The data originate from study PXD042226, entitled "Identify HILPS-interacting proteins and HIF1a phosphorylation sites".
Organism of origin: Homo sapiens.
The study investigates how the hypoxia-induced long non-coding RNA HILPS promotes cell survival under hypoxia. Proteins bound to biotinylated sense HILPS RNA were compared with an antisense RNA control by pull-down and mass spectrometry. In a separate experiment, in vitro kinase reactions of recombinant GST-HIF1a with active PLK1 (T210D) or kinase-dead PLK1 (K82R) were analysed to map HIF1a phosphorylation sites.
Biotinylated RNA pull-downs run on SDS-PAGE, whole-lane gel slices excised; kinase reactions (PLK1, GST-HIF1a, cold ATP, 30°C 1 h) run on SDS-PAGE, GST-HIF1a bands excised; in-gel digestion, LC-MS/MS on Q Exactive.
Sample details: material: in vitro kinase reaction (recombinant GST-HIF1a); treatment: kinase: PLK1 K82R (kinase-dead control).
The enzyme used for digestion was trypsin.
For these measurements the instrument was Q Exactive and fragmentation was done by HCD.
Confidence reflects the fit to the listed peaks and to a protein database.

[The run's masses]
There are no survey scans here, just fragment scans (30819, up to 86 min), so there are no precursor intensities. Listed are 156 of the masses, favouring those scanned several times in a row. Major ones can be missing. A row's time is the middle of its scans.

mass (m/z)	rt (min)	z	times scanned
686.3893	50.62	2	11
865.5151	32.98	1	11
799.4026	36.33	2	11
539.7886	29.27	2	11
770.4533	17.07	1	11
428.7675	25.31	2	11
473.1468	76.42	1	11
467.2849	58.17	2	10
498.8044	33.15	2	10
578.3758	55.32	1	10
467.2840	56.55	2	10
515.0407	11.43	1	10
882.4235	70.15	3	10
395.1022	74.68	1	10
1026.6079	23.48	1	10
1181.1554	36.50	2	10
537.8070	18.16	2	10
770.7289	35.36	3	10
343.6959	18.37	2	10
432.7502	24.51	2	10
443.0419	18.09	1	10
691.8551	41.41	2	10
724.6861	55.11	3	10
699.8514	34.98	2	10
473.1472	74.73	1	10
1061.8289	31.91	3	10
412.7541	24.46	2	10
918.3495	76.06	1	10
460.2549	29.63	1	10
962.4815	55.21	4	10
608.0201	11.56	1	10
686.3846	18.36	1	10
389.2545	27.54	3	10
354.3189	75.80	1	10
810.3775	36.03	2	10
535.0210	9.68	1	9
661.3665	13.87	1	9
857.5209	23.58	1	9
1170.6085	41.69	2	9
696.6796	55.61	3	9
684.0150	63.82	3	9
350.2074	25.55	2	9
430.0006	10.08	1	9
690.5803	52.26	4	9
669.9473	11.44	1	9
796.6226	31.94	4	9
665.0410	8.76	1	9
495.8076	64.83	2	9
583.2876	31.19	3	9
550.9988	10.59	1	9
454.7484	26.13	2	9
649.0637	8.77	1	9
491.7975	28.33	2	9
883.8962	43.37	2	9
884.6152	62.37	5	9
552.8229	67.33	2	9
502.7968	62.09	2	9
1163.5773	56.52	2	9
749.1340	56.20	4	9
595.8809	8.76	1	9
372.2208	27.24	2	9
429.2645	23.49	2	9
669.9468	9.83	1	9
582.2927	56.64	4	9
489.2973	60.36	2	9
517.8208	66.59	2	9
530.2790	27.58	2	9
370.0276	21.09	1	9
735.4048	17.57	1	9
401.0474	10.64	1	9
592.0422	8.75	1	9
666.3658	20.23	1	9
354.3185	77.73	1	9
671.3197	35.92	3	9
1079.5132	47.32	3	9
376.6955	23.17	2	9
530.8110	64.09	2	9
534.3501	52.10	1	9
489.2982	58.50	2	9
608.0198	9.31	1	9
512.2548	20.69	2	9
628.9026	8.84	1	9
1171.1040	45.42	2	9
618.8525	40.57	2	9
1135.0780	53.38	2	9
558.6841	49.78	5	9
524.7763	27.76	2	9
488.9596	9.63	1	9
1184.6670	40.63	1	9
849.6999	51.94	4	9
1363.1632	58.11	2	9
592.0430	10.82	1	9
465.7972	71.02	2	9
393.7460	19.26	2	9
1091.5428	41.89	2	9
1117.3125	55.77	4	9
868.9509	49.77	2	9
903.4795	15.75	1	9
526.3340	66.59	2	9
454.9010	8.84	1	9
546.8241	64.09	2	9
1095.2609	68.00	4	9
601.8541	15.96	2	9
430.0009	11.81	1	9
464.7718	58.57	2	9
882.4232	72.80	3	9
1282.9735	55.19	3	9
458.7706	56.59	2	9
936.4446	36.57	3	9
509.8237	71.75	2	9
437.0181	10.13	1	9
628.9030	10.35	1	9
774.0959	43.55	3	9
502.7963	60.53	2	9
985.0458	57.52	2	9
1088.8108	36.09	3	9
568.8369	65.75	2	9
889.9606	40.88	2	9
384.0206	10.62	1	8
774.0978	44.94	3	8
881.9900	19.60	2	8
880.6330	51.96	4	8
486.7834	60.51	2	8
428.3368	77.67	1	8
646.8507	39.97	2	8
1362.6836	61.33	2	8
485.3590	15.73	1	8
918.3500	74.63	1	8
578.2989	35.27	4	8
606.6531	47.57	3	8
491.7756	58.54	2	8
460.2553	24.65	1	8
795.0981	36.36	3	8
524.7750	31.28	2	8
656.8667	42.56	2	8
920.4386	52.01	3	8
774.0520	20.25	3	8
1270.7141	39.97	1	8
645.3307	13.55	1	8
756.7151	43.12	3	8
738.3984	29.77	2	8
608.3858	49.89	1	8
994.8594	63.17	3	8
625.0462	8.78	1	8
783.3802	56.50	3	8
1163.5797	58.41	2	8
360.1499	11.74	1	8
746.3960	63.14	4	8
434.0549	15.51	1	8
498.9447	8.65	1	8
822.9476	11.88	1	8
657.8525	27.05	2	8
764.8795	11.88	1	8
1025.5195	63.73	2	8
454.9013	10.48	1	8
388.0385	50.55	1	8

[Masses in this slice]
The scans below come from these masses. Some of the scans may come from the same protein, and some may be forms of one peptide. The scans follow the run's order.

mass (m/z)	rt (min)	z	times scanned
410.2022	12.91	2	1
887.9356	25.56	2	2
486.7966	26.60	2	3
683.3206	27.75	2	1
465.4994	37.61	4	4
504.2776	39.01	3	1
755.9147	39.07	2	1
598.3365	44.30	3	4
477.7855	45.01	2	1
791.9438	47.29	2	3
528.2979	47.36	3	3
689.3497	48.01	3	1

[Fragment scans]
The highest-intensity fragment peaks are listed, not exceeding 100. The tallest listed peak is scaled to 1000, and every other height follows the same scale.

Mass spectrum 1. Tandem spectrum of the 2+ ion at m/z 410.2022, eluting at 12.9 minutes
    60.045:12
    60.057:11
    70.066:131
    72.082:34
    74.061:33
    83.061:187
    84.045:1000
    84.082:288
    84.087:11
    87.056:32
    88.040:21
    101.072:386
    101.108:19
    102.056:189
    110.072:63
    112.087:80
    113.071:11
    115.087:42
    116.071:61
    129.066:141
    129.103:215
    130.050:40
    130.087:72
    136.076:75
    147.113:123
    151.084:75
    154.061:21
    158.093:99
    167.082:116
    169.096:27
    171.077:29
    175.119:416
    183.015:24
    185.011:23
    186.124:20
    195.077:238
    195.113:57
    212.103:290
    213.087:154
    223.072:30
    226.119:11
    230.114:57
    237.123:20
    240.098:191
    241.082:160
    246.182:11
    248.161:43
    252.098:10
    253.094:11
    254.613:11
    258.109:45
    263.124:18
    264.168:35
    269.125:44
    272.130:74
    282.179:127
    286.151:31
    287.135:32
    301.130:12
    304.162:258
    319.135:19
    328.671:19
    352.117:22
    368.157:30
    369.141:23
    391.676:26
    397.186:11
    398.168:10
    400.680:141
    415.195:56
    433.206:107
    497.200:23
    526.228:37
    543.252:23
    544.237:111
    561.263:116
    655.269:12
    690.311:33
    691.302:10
Peptide: QTGAEGTR - highly likely
Source protein: Forkhead box protein S1 (FOXS1, O43638)
Labelled peaks:
m/z 74.061: immonium T
m/z 84.045: immonium E-H2O
m/z 101.072: a1
m/z 102.056: immonium E
m/z 112.087: immonium R-NH3
m/z 158.093: y1-NH3
m/z 175.119: y1
m/z 212.103: b2-H2O
m/z 213.087: b2-NH3
m/z 230.114: b2
m/z 240.098: int GAE-H2O
m/z 258.109: int GAE
m/z 269.125: b3-H2O
m/z 287.135: b3
m/z 526.228: b6-H2O
m/z 544.237: b6

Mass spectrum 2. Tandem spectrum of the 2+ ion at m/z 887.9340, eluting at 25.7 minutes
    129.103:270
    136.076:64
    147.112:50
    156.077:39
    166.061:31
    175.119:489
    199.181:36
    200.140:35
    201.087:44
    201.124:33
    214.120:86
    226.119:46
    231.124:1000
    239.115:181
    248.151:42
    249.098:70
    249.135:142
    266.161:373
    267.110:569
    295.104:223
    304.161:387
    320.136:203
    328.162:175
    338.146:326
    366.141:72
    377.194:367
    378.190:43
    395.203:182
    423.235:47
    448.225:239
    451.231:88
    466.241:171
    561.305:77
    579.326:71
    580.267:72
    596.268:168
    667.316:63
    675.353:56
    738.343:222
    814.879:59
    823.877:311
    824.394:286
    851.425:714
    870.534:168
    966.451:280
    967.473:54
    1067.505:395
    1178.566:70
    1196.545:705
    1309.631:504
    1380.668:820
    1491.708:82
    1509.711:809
Peptide: KHEAIETDIAAYEER - almost certain
Source protein: Spectrin beta chain, non-erythrocytic 1 (SPTBN1, Q01082)
Labelled peaks:
m/z 136.076: immonium Y
m/z 175.119: y1
m/z 201.087: int EA
m/z 239.115: int HE-CO
m/z 248.151: b2-H2O
m/z 249.098: int HE-H2O
m/z 249.135: b2-NH3
m/z 266.161: b2
m/z 267.110: int HE
m/z 304.161: y2
m/z 320.136: int HEA-H2O
m/z 338.146: int HEA
m/z 377.194: b3-H2O
m/z 395.203: b3
m/z 448.225: b4-H2O
m/z 451.231: int HEAI
m/z 466.241: b4
m/z 579.326: b5
m/z 596.268: y4
m/z 738.343: y6
m/z 814.879: y14-H2O++
m/z 851.425: y7
m/z 966.451: y8
m/z 1067.505: y9
m/z 1196.545: y10
m/z 1309.631: y11
m/z 1380.668: y12
m/z 1491.708: y13-H2O
m/z 1509.711: y13

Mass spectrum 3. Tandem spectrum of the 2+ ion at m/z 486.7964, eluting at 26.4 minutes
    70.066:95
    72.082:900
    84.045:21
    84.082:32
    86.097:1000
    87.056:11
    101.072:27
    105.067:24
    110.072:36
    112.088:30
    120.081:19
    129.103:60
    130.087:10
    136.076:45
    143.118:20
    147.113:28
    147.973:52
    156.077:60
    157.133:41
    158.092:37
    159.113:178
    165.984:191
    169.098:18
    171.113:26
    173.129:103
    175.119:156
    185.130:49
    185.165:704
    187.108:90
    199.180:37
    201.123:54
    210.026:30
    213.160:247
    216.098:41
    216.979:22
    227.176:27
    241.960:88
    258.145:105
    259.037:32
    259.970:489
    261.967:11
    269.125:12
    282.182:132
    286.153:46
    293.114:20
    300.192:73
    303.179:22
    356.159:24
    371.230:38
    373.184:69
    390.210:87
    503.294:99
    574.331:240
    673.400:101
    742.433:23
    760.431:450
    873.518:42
Peptide: VISGIAREK - almost certain
Source protein: TRAF family member-associated NF-kappa-B activator (TANK, Q92844)
Labelled peaks:
m/z 72.082: immonium V
m/z 84.045: immonium E-H2O
m/z 84.082: immonium K-NH3
m/z 86.097: immonium L/I
m/z 112.088: immonium R-NH3
m/z 129.103: y1-H2O
m/z 130.087: y1-NH3
m/z 143.118: int GI-CO
m/z 147.113: y1
m/z 157.133: int IA-CO
m/z 171.113: int GI
m/z 173.129: int IS-CO
m/z 185.130: int IA
m/z 185.165: a2
m/z 201.123: int IS
m/z 213.160: b2
m/z 258.145: y2-H2O
m/z 282.182: b3-H2O
m/z 286.153: int RE
m/z 300.192: b3
m/z 371.230: int ISGI
m/z 503.294: y4
m/z 673.400: y6
m/z 760.431: y7
m/z 873.518: y8

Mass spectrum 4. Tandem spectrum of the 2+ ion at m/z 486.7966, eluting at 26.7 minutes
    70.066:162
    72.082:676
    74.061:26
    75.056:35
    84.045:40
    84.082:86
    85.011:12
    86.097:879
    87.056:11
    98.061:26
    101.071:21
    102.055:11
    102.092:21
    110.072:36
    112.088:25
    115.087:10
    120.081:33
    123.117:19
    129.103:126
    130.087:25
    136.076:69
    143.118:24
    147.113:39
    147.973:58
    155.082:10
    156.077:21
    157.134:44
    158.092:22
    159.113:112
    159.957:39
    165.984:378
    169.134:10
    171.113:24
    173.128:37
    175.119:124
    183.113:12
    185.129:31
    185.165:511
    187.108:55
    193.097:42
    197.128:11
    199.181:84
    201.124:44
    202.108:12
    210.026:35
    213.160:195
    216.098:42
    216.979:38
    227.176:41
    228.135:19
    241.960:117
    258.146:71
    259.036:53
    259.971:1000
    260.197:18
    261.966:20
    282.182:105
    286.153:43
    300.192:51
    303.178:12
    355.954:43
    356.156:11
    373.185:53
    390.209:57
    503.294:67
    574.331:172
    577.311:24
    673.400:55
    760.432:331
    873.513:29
The same precursor as scan 3 and at about the same time. The peaks in common include that scan's b2, b3, y1, y4, y6, y7 and y8.
Peptide: VISGIAREK - almost certain
Source protein: TRAF family member-associated NF-kappa-B activator (TANK, Q92844)
Labelled peaks:
m/z 72.082: immonium V
m/z 84.045: immonium E-H2O
m/z 84.082: immonium K-NH3
m/z 86.097: immonium L/I
m/z 102.055: immonium E
m/z 112.088: immonium R-NH3
m/z 129.103: y1-H2O
m/z 130.087: y1-NH3
m/z 143.118: int GI-CO
m/z 147.113: y1
m/z 157.134: int IA-CO
m/z 171.113: int GI
m/z 173.128: int IS-CO
m/z 183.113: int IS-H2O
m/z 185.129: int IA
m/z 185.165: a2
m/z 201.124: int IS
m/z 213.160: b2
m/z 258.146: y2-H2O
m/z 282.182: b3-H2O
m/z 286.153: int RE
m/z 300.192: b3
m/z 503.294: y4
m/z 673.400: y6
m/z 760.432: y7
m/z 873.513: y8

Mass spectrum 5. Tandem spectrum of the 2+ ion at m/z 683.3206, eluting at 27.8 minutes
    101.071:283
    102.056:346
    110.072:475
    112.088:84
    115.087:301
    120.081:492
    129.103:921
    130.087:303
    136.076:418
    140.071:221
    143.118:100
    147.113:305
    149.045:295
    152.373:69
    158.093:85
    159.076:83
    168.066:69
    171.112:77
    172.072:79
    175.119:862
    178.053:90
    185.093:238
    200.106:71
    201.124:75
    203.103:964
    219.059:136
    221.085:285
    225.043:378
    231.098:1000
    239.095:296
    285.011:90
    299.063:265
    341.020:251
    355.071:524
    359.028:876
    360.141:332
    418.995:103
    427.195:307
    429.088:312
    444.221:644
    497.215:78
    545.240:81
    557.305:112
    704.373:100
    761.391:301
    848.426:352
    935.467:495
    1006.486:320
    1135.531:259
Peptide: TEEASSGFLPGDR - almost certain
Source protein: LIM domain only protein 7 (LMO7, Q8WWI1)
Labelled peaks:
m/z 102.056: immonium E
m/z 112.088: immonium R-NH3
m/z 120.081: immonium F
m/z 158.093: y1-NH3
m/z 159.076: int AS
m/z 175.119: y1
m/z 203.103: a2
m/z 231.098: b2
m/z 360.141: b3
m/z 427.195: y4-NH3
m/z 444.221: y4
m/z 557.305: y5
m/z 704.373: y6
m/z 761.391: y7
m/z 848.426: y8
m/z 935.467: y9
m/z 1006.486: y10
m/z 1135.531: y11

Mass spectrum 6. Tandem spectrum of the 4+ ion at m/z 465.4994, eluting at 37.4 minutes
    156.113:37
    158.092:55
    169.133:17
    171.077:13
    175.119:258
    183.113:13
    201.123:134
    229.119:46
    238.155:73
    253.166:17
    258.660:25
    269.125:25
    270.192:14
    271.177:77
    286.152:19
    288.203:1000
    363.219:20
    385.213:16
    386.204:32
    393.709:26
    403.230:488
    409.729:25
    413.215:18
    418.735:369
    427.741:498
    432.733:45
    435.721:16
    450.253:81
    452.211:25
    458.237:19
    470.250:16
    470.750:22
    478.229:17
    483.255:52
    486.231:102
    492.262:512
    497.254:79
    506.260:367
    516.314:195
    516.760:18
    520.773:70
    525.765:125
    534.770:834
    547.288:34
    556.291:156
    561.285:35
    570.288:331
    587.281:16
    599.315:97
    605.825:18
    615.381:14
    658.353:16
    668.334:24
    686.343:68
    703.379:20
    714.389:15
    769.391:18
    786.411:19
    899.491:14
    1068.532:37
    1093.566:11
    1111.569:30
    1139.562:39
Peptide: YNPAVIQPPMIAEFIR - highly likely
Source protein: Copper-transporting ATPase 1 (ATP7A, Q04656)
Labelled peaks:
m/z 158.092: y1-NH3
m/z 175.119: y1
m/z 270.192: y2-H2O
m/z 271.177: y2-NH3
m/z 288.203: y2
m/z 547.288: y4-NH3
m/z 658.353: b6
m/z 769.391: b7-NH3
m/z 786.411: b7
m/z 1093.566: b10-H2O
m/z 1111.569: b10

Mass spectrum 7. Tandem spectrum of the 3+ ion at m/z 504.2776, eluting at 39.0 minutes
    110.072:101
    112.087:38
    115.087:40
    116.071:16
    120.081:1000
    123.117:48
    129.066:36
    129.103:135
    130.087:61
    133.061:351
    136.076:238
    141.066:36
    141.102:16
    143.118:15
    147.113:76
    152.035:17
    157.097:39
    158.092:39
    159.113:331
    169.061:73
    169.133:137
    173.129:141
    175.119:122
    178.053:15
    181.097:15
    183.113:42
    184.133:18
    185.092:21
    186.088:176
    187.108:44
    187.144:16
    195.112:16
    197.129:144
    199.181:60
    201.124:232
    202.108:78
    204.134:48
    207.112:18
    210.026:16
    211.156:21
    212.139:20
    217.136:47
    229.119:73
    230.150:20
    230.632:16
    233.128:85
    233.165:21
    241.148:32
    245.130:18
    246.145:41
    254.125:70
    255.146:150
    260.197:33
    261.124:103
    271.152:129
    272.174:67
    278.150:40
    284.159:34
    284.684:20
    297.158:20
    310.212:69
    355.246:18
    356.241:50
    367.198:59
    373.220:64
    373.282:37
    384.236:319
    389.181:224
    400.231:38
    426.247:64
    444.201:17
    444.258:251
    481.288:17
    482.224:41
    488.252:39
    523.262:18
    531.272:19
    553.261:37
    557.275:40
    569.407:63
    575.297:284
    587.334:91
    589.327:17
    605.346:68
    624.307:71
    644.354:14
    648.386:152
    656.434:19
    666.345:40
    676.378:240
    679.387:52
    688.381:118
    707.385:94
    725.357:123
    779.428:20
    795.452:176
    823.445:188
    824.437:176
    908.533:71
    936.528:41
Peptide: RVVYSAFLMATPR - almost certain
Source protein: 116 kDa U5 small nuclear ribonucleoprotein component (EFTUD2, Q15029)
Labelled peaks:
m/z 112.087: immonium R-NH3
m/z 120.081: immonium F
m/z 136.076: immonium Y
m/z 158.092: y1-NH3
m/z 175.119: y1
m/z 255.146: y2-NH3
m/z 272.174: y2
m/z 355.246: b3
m/z 373.220: y3
m/z 426.247: y4-H2O
m/z 444.258: y4
m/z 488.252: y9-H2O++
m/z 575.297: y5
m/z 587.334: b5-H2O
m/z 605.346: b5
m/z 648.386: a6
m/z 676.378: b6
m/z 688.381: y6
m/z 795.452: a7
m/z 823.445: b7
m/z 908.533: a8
m/z 936.528: b8

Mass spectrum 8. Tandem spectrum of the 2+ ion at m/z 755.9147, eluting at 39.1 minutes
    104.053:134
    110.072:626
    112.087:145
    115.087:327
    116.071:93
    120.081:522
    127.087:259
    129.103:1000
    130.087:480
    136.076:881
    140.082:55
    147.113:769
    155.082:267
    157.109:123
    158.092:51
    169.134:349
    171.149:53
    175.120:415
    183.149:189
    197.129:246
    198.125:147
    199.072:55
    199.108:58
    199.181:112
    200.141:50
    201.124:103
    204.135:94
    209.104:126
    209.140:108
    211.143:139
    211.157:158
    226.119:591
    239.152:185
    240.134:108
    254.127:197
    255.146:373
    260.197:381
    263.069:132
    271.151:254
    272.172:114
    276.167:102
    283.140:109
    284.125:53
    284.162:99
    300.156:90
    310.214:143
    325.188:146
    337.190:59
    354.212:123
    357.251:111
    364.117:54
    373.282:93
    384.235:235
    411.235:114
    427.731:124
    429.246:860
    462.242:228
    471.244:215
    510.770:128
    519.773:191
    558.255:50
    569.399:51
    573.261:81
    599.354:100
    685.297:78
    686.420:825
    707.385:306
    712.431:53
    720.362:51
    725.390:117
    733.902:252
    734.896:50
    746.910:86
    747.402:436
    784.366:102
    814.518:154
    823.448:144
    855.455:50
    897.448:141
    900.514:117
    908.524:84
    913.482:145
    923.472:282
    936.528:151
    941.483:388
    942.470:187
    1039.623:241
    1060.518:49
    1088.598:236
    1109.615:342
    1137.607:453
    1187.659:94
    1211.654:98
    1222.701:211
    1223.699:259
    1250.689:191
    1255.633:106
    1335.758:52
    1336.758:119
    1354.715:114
The same neutral mass as scan 7, at another charge and at about the same time. Recurring here: that scan's b7, b8, y1 and y2.
Peptide: RVVYSAFLMATPR - almost certain
Source protein: 116 kDa U5 small nuclear ribonucleoprotein component (EFTUD2, Q15029)
Labelled peaks:
m/z 104.053: immonium M
m/z 112.087: immonium R-NH3
m/z 120.081: immonium F
m/z 136.076: immonium Y
m/z 157.109: y1-H2O
m/z 158.092: y1-NH3
m/z 175.120: y1
m/z 239.152: b2-NH3
m/z 255.146: y2-NH3
m/z 272.172: y2
m/z 746.910: prec-H2O++
m/z 747.402: prec-NH3++
m/z 823.448: b7
m/z 936.528: b8
m/z 1255.633: y11
m/z 1354.715: y12
Looks chimeric with: NRLPPEFSPVIIK/2 at m/z 755.44, with y1 147.113, y2 260.197, b2 271.151, y3 373.282, b3 384.235, y5 569.399, b6 707.385, b8 941.483, b10 1137.607, b11 1250.689

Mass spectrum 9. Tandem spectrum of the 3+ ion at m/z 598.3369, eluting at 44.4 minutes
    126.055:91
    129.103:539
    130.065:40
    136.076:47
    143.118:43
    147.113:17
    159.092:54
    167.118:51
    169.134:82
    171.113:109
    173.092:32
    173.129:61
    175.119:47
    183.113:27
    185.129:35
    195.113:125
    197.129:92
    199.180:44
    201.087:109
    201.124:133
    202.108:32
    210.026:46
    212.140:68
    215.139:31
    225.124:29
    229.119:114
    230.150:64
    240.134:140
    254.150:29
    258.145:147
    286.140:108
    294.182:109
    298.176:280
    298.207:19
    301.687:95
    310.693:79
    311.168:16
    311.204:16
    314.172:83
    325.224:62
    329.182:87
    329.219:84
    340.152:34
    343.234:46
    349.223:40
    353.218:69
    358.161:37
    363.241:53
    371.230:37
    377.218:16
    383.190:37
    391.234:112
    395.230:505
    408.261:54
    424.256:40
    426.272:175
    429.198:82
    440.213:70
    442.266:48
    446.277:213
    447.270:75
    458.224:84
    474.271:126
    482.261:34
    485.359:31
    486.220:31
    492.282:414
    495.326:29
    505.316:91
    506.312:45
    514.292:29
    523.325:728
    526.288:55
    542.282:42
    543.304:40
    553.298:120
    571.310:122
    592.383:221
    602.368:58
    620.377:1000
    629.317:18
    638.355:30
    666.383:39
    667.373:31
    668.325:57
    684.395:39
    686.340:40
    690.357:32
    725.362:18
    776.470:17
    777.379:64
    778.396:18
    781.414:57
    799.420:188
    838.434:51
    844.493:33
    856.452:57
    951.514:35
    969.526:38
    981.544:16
Peptide: LGSIAEID[Carbamidomethyl]LGVPPPVMK - less likely
Source protein: Serrate RNA effector molecule homolog (SRRT, Q9BXP5), if the peptide is right
Labelled peaks:
m/z 129.103: y1-H2O
m/z 143.118: a2
m/z 147.113: y1
m/z 171.113: b2
m/z 230.150: a3
m/z 240.134: b3-H2O
m/z 258.145: b3
m/z 343.234: a4
m/z 353.218: b4-H2O
m/z 371.230: b4
m/z 377.218: y3
m/z 424.256: b5-H2O
m/z 442.266: b5
m/z 474.271: y4
m/z 553.298: b6-H2O
m/z 571.310: b6
m/z 666.383: b7-H2O
m/z 684.395: b7
m/z 838.434: b8-H2O
m/z 951.514: b9-H2O
m/z 969.526: b9

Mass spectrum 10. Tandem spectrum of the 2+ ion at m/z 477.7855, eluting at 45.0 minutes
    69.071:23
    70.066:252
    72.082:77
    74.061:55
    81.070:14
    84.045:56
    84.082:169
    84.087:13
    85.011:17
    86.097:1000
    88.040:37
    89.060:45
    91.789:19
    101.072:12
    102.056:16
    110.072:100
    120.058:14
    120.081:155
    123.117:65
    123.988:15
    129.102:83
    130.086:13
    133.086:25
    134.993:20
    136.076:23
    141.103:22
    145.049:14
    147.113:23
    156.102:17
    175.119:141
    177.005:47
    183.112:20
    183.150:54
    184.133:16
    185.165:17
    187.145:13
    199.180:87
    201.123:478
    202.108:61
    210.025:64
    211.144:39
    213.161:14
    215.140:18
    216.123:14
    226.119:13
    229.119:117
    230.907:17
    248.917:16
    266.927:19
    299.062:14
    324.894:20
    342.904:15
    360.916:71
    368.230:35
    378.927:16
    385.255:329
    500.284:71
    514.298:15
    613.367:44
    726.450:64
Peptide: DILIDPIR - almost certain
Source protein: ATP-dependent RNA helicase DDX42 (DDX42, Q86XP3)
Labelled peaks:
m/z 70.066: immonium P
m/z 86.097: immonium L/I
m/z 88.040: a1
m/z 175.119: y1
m/z 183.150: int PI-CO
m/z 201.123: a2
m/z 211.144: int PI
m/z 229.119: b2
m/z 368.230: y3-NH3
m/z 385.255: y3
m/z 500.284: y4
m/z 613.367: y5
m/z 726.450: y6

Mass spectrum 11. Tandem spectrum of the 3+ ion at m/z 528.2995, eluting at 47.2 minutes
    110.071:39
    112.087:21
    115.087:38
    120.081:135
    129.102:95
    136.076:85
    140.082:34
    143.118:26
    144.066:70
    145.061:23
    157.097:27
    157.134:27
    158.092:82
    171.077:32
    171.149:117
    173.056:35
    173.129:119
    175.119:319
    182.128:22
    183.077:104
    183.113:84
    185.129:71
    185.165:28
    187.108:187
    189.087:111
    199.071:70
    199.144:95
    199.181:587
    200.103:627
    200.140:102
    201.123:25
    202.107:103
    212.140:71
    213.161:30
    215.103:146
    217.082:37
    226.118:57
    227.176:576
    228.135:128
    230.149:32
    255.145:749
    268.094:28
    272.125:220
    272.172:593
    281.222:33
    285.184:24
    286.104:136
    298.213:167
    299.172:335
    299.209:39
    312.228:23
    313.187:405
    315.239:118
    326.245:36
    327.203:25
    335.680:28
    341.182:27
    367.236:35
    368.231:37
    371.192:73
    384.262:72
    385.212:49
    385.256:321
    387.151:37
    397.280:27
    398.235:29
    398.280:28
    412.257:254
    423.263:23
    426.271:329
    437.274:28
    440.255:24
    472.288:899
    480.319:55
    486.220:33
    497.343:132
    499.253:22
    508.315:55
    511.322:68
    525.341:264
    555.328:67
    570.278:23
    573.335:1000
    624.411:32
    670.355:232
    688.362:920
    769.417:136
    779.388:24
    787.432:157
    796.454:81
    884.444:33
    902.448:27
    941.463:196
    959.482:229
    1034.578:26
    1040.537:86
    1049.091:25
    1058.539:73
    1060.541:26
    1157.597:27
Peptide: ILAQVVGDVDTSLPR - almost certain
Source protein: 116 kDa U5 small nuclear ribonucleoprotein component (EFTUD2, Q15029)
Labelled peaks:
m/z 112.087: immonium R-NH3
m/z 129.102: int VG-CO
m/z 145.061: int GD-CO
m/z 157.097: int VG
m/z 157.134: int LA-CO
m/z 158.092: y1-NH3
m/z 171.077: int TS-H2O
m/z 171.149: int VV-CO
m/z 173.056: int GD
m/z 173.129: int SL-CO
m/z 175.119: y1
m/z 183.113: int SL-H2O
m/z 185.129: int LA
m/z 187.108: int DV-CO
m/z 189.087: int TS
m/z 199.071: int DT-H2O
m/z 199.144: int VV
m/z 199.181: a2
m/z 200.103: int AQ
m/z 201.123: int SL
m/z 215.103: int DV
m/z 217.082: int DT
m/z 227.176: b2
m/z 228.135: y4-NH3++
m/z 255.145: y2-NH3
m/z 272.125: int VGD
m/z 272.172: y2
m/z 298.213: b3
m/z 299.172: int AQV
m/z 313.187: int LAQ
m/z 327.203: int QVV
m/z 335.680: y6-H2O++
m/z 368.231: y3-NH3
m/z 371.192: int VVGD
m/z 385.212: y7-H2O++
m/z 385.256: y3
m/z 387.151: int GDVD
m/z 412.257: int LAQV
m/z 426.271: b4
m/z 472.288: y4
m/z 497.343: a5
m/z 508.315: b5-NH3
m/z 525.341: b5
m/z 555.328: y5-H2O
m/z 573.335: y5
m/z 624.411: b6
m/z 670.355: y6-H2O
m/z 688.362: y6
m/z 769.417: y7-H2O
m/z 787.432: y7
m/z 796.454: b8
m/z 884.444: y8-H2O
m/z 941.463: y9-H2O
m/z 959.482: y9
m/z 1040.537: y10-H2O
m/z 1058.539: y10

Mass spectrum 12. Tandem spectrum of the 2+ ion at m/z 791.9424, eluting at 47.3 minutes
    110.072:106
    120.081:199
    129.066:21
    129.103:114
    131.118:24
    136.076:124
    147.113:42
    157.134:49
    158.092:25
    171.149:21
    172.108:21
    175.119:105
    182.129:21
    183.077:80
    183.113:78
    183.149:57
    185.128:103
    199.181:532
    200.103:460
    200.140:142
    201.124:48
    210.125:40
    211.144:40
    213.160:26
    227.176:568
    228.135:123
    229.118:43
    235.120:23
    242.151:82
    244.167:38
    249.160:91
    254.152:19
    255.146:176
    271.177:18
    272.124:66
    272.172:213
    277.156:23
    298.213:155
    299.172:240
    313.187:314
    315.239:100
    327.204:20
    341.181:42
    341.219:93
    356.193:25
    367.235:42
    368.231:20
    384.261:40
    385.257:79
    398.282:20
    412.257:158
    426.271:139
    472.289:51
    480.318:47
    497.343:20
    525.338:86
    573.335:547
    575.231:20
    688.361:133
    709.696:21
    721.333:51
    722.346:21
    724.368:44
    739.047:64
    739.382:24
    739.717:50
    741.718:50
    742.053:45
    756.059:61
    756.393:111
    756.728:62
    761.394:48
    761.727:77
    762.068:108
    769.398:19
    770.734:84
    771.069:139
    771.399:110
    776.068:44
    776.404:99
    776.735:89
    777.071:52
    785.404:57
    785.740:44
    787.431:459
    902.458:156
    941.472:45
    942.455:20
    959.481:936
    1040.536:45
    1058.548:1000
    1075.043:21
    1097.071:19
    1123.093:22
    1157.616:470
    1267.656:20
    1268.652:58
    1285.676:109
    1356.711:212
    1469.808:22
Same neutral mass as scan 11, in a different charge state and at about the same time. Shared peaks include that scan's y2, y3, y4, y5, y6, y7, y9 and y10.
Peptide: ILAQVVGDVDTSLPR - almost certain
Source protein: 116 kDa U5 small nuclear ribonucleoprotein component (EFTUD2, Q15029)
Labelled peaks:
m/z 157.134: int LA-CO
m/z 158.092: y1-NH3
m/z 172.108: int AQ-CO
m/z 175.119: y1
m/z 183.113: int SL-H2O
m/z 183.149: int LP-CO
m/z 185.128: int LA
m/z 199.181: a2
m/z 200.103: int AQ
m/z 200.140: int QV-CO
m/z 201.124: int SL
m/z 211.144: int LP
m/z 227.176: b2
m/z 228.135: int QV
m/z 255.146: y2-NH3
m/z 272.124: int VGD
m/z 272.172: y2
m/z 298.213: b3
m/z 299.172: int AQV
m/z 313.187: int LAQ
m/z 327.204: int QVV
m/z 368.231: y3-NH3
m/z 385.257: y3
m/z 412.257: int LAQV
m/z 426.271: b4
m/z 472.289: y4
m/z 497.343: a5
m/z 525.338: b5
m/z 573.335: y5
m/z 688.361: y6
m/z 787.431: y7
m/z 902.458: y8
m/z 941.472: y9-H2O
m/z 942.455: y9-NH3
m/z 959.481: y9
m/z 1040.536: y10-H2O
m/z 1058.548: y10
m/z 1157.616: y11
m/z 1267.656: y12-H2O
m/z 1268.652: y12-NH3
m/z 1285.676: y12
m/z 1356.711: y13
m/z 1469.808: y14

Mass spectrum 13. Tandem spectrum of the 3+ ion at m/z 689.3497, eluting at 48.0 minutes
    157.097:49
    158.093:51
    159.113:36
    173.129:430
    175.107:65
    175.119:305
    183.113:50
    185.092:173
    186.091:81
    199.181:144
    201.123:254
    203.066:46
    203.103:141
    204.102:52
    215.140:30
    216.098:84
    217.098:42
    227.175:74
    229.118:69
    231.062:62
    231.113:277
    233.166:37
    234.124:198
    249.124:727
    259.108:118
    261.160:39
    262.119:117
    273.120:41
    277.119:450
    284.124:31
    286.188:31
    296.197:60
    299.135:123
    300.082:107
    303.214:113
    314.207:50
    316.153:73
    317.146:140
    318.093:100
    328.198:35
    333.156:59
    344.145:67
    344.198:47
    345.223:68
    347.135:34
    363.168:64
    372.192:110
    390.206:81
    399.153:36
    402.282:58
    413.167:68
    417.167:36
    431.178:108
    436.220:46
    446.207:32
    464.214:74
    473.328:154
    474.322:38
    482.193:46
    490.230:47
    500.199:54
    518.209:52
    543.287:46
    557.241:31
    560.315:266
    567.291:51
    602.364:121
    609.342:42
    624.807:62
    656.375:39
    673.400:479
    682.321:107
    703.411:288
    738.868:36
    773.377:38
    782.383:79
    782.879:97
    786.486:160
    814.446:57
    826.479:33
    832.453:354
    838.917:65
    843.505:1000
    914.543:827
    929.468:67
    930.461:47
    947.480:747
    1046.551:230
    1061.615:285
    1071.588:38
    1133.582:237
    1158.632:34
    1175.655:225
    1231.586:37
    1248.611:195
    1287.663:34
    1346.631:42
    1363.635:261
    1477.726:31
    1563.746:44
Peptide: EFLLSLDDSVDETEAVKR - almost certain
Source protein: Serrate RNA effector molecule homolog (SRRT, Q9BXP5)
Labelled peaks:
m/z 158.093: y1-NH3
m/z 173.129: int LS-CO
m/z 175.119: y1
m/z 183.113: int LS-H2O
m/z 199.181: int LL-CO
m/z 201.123: int LS
m/z 203.066: int DS
m/z 227.175: int LL
m/z 229.118: int LD
m/z 231.062: int DD
m/z 233.166: int FL-CO
m/z 249.124: a2
m/z 259.108: b2-H2O
m/z 261.160: int FL
m/z 277.119: b2
m/z 286.188: y2-NH3
m/z 296.197: int LLS-H2O
m/z 300.082: int DDS-H2O
m/z 303.214: y2
m/z 314.207: int LLS
m/z 316.153: int SLD
m/z 318.093: int DDS
m/z 344.145: int LDD
m/z 372.192: b3-H2O
m/z 390.206: b3
m/z 402.282: y3
m/z 431.178: int SLDD
m/z 567.291: y10++
m/z 602.364: y5
m/z 624.807: y11++
m/z 682.321: y12++
m/z 703.411: b6
m/z 738.868: y13++
m/z 773.377: y14-H2O++
m/z 782.383: y14++
m/z 782.879: y14++ M+1
m/z 814.446: y7-H2O
m/z 832.453: y7
m/z 838.917: y15++
m/z 929.468: y8-H2O
m/z 930.461: y8-NH3
m/z 947.480: y8
m/z 1046.551: y9
m/z 1133.582: y10
m/z 1231.586: y11-NH3
m/z 1248.611: y11
m/z 1363.635: b12
m/z 1563.746: y14
Looks chimeric with: TTNFAGILSQGLR/2 at m/z 689.38, with b2 203.103, b3 317.146, y3 345.223, b4 464.214, y5 560.315, y6 673.400, y7 786.486, y8 843.505, y9 914.543, y10 1061.615, y11 1175.655

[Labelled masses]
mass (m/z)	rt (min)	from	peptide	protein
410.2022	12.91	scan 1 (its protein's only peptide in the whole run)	QTGAEGTR	FOXS1 (rests on one peptide)
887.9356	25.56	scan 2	KHEAIETDIAAYEER	SPTBN1
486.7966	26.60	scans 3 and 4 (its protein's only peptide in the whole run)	VISGIAREK	TANK (rests on one peptide)
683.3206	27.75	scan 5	TEEASSGFLPGDR	LMO7
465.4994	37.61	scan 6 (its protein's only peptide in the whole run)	YNPAVIQPPMIAEFIR	ATP7A (rests on one peptide)
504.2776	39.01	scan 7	RVVYSAFLMATPR	EFTUD2
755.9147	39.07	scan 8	RVVYSAFLMATPR	EFTUD2
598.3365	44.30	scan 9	LGSIAEID[Carbamidomethyl]LGVPPPVMK (only a guess)	SRRT, if the peptide is right
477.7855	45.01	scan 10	DILIDPIR	DDX42
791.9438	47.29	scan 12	ILAQVVGDVDTSLPR	EFTUD2
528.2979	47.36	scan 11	ILAQVVGDVDTSLPR	EFTUD2
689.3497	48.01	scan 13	EFLLSLDDSVDETEAVKR	SRRT

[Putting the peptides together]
- Scans 7, 8, 11 and 12: 2 peptides of 116 kDa U5 small nuclear ribonucleoprotein component (EFTUD2, Q15029). These scans cover residues 380-394 and 814-826 of its 972 residues.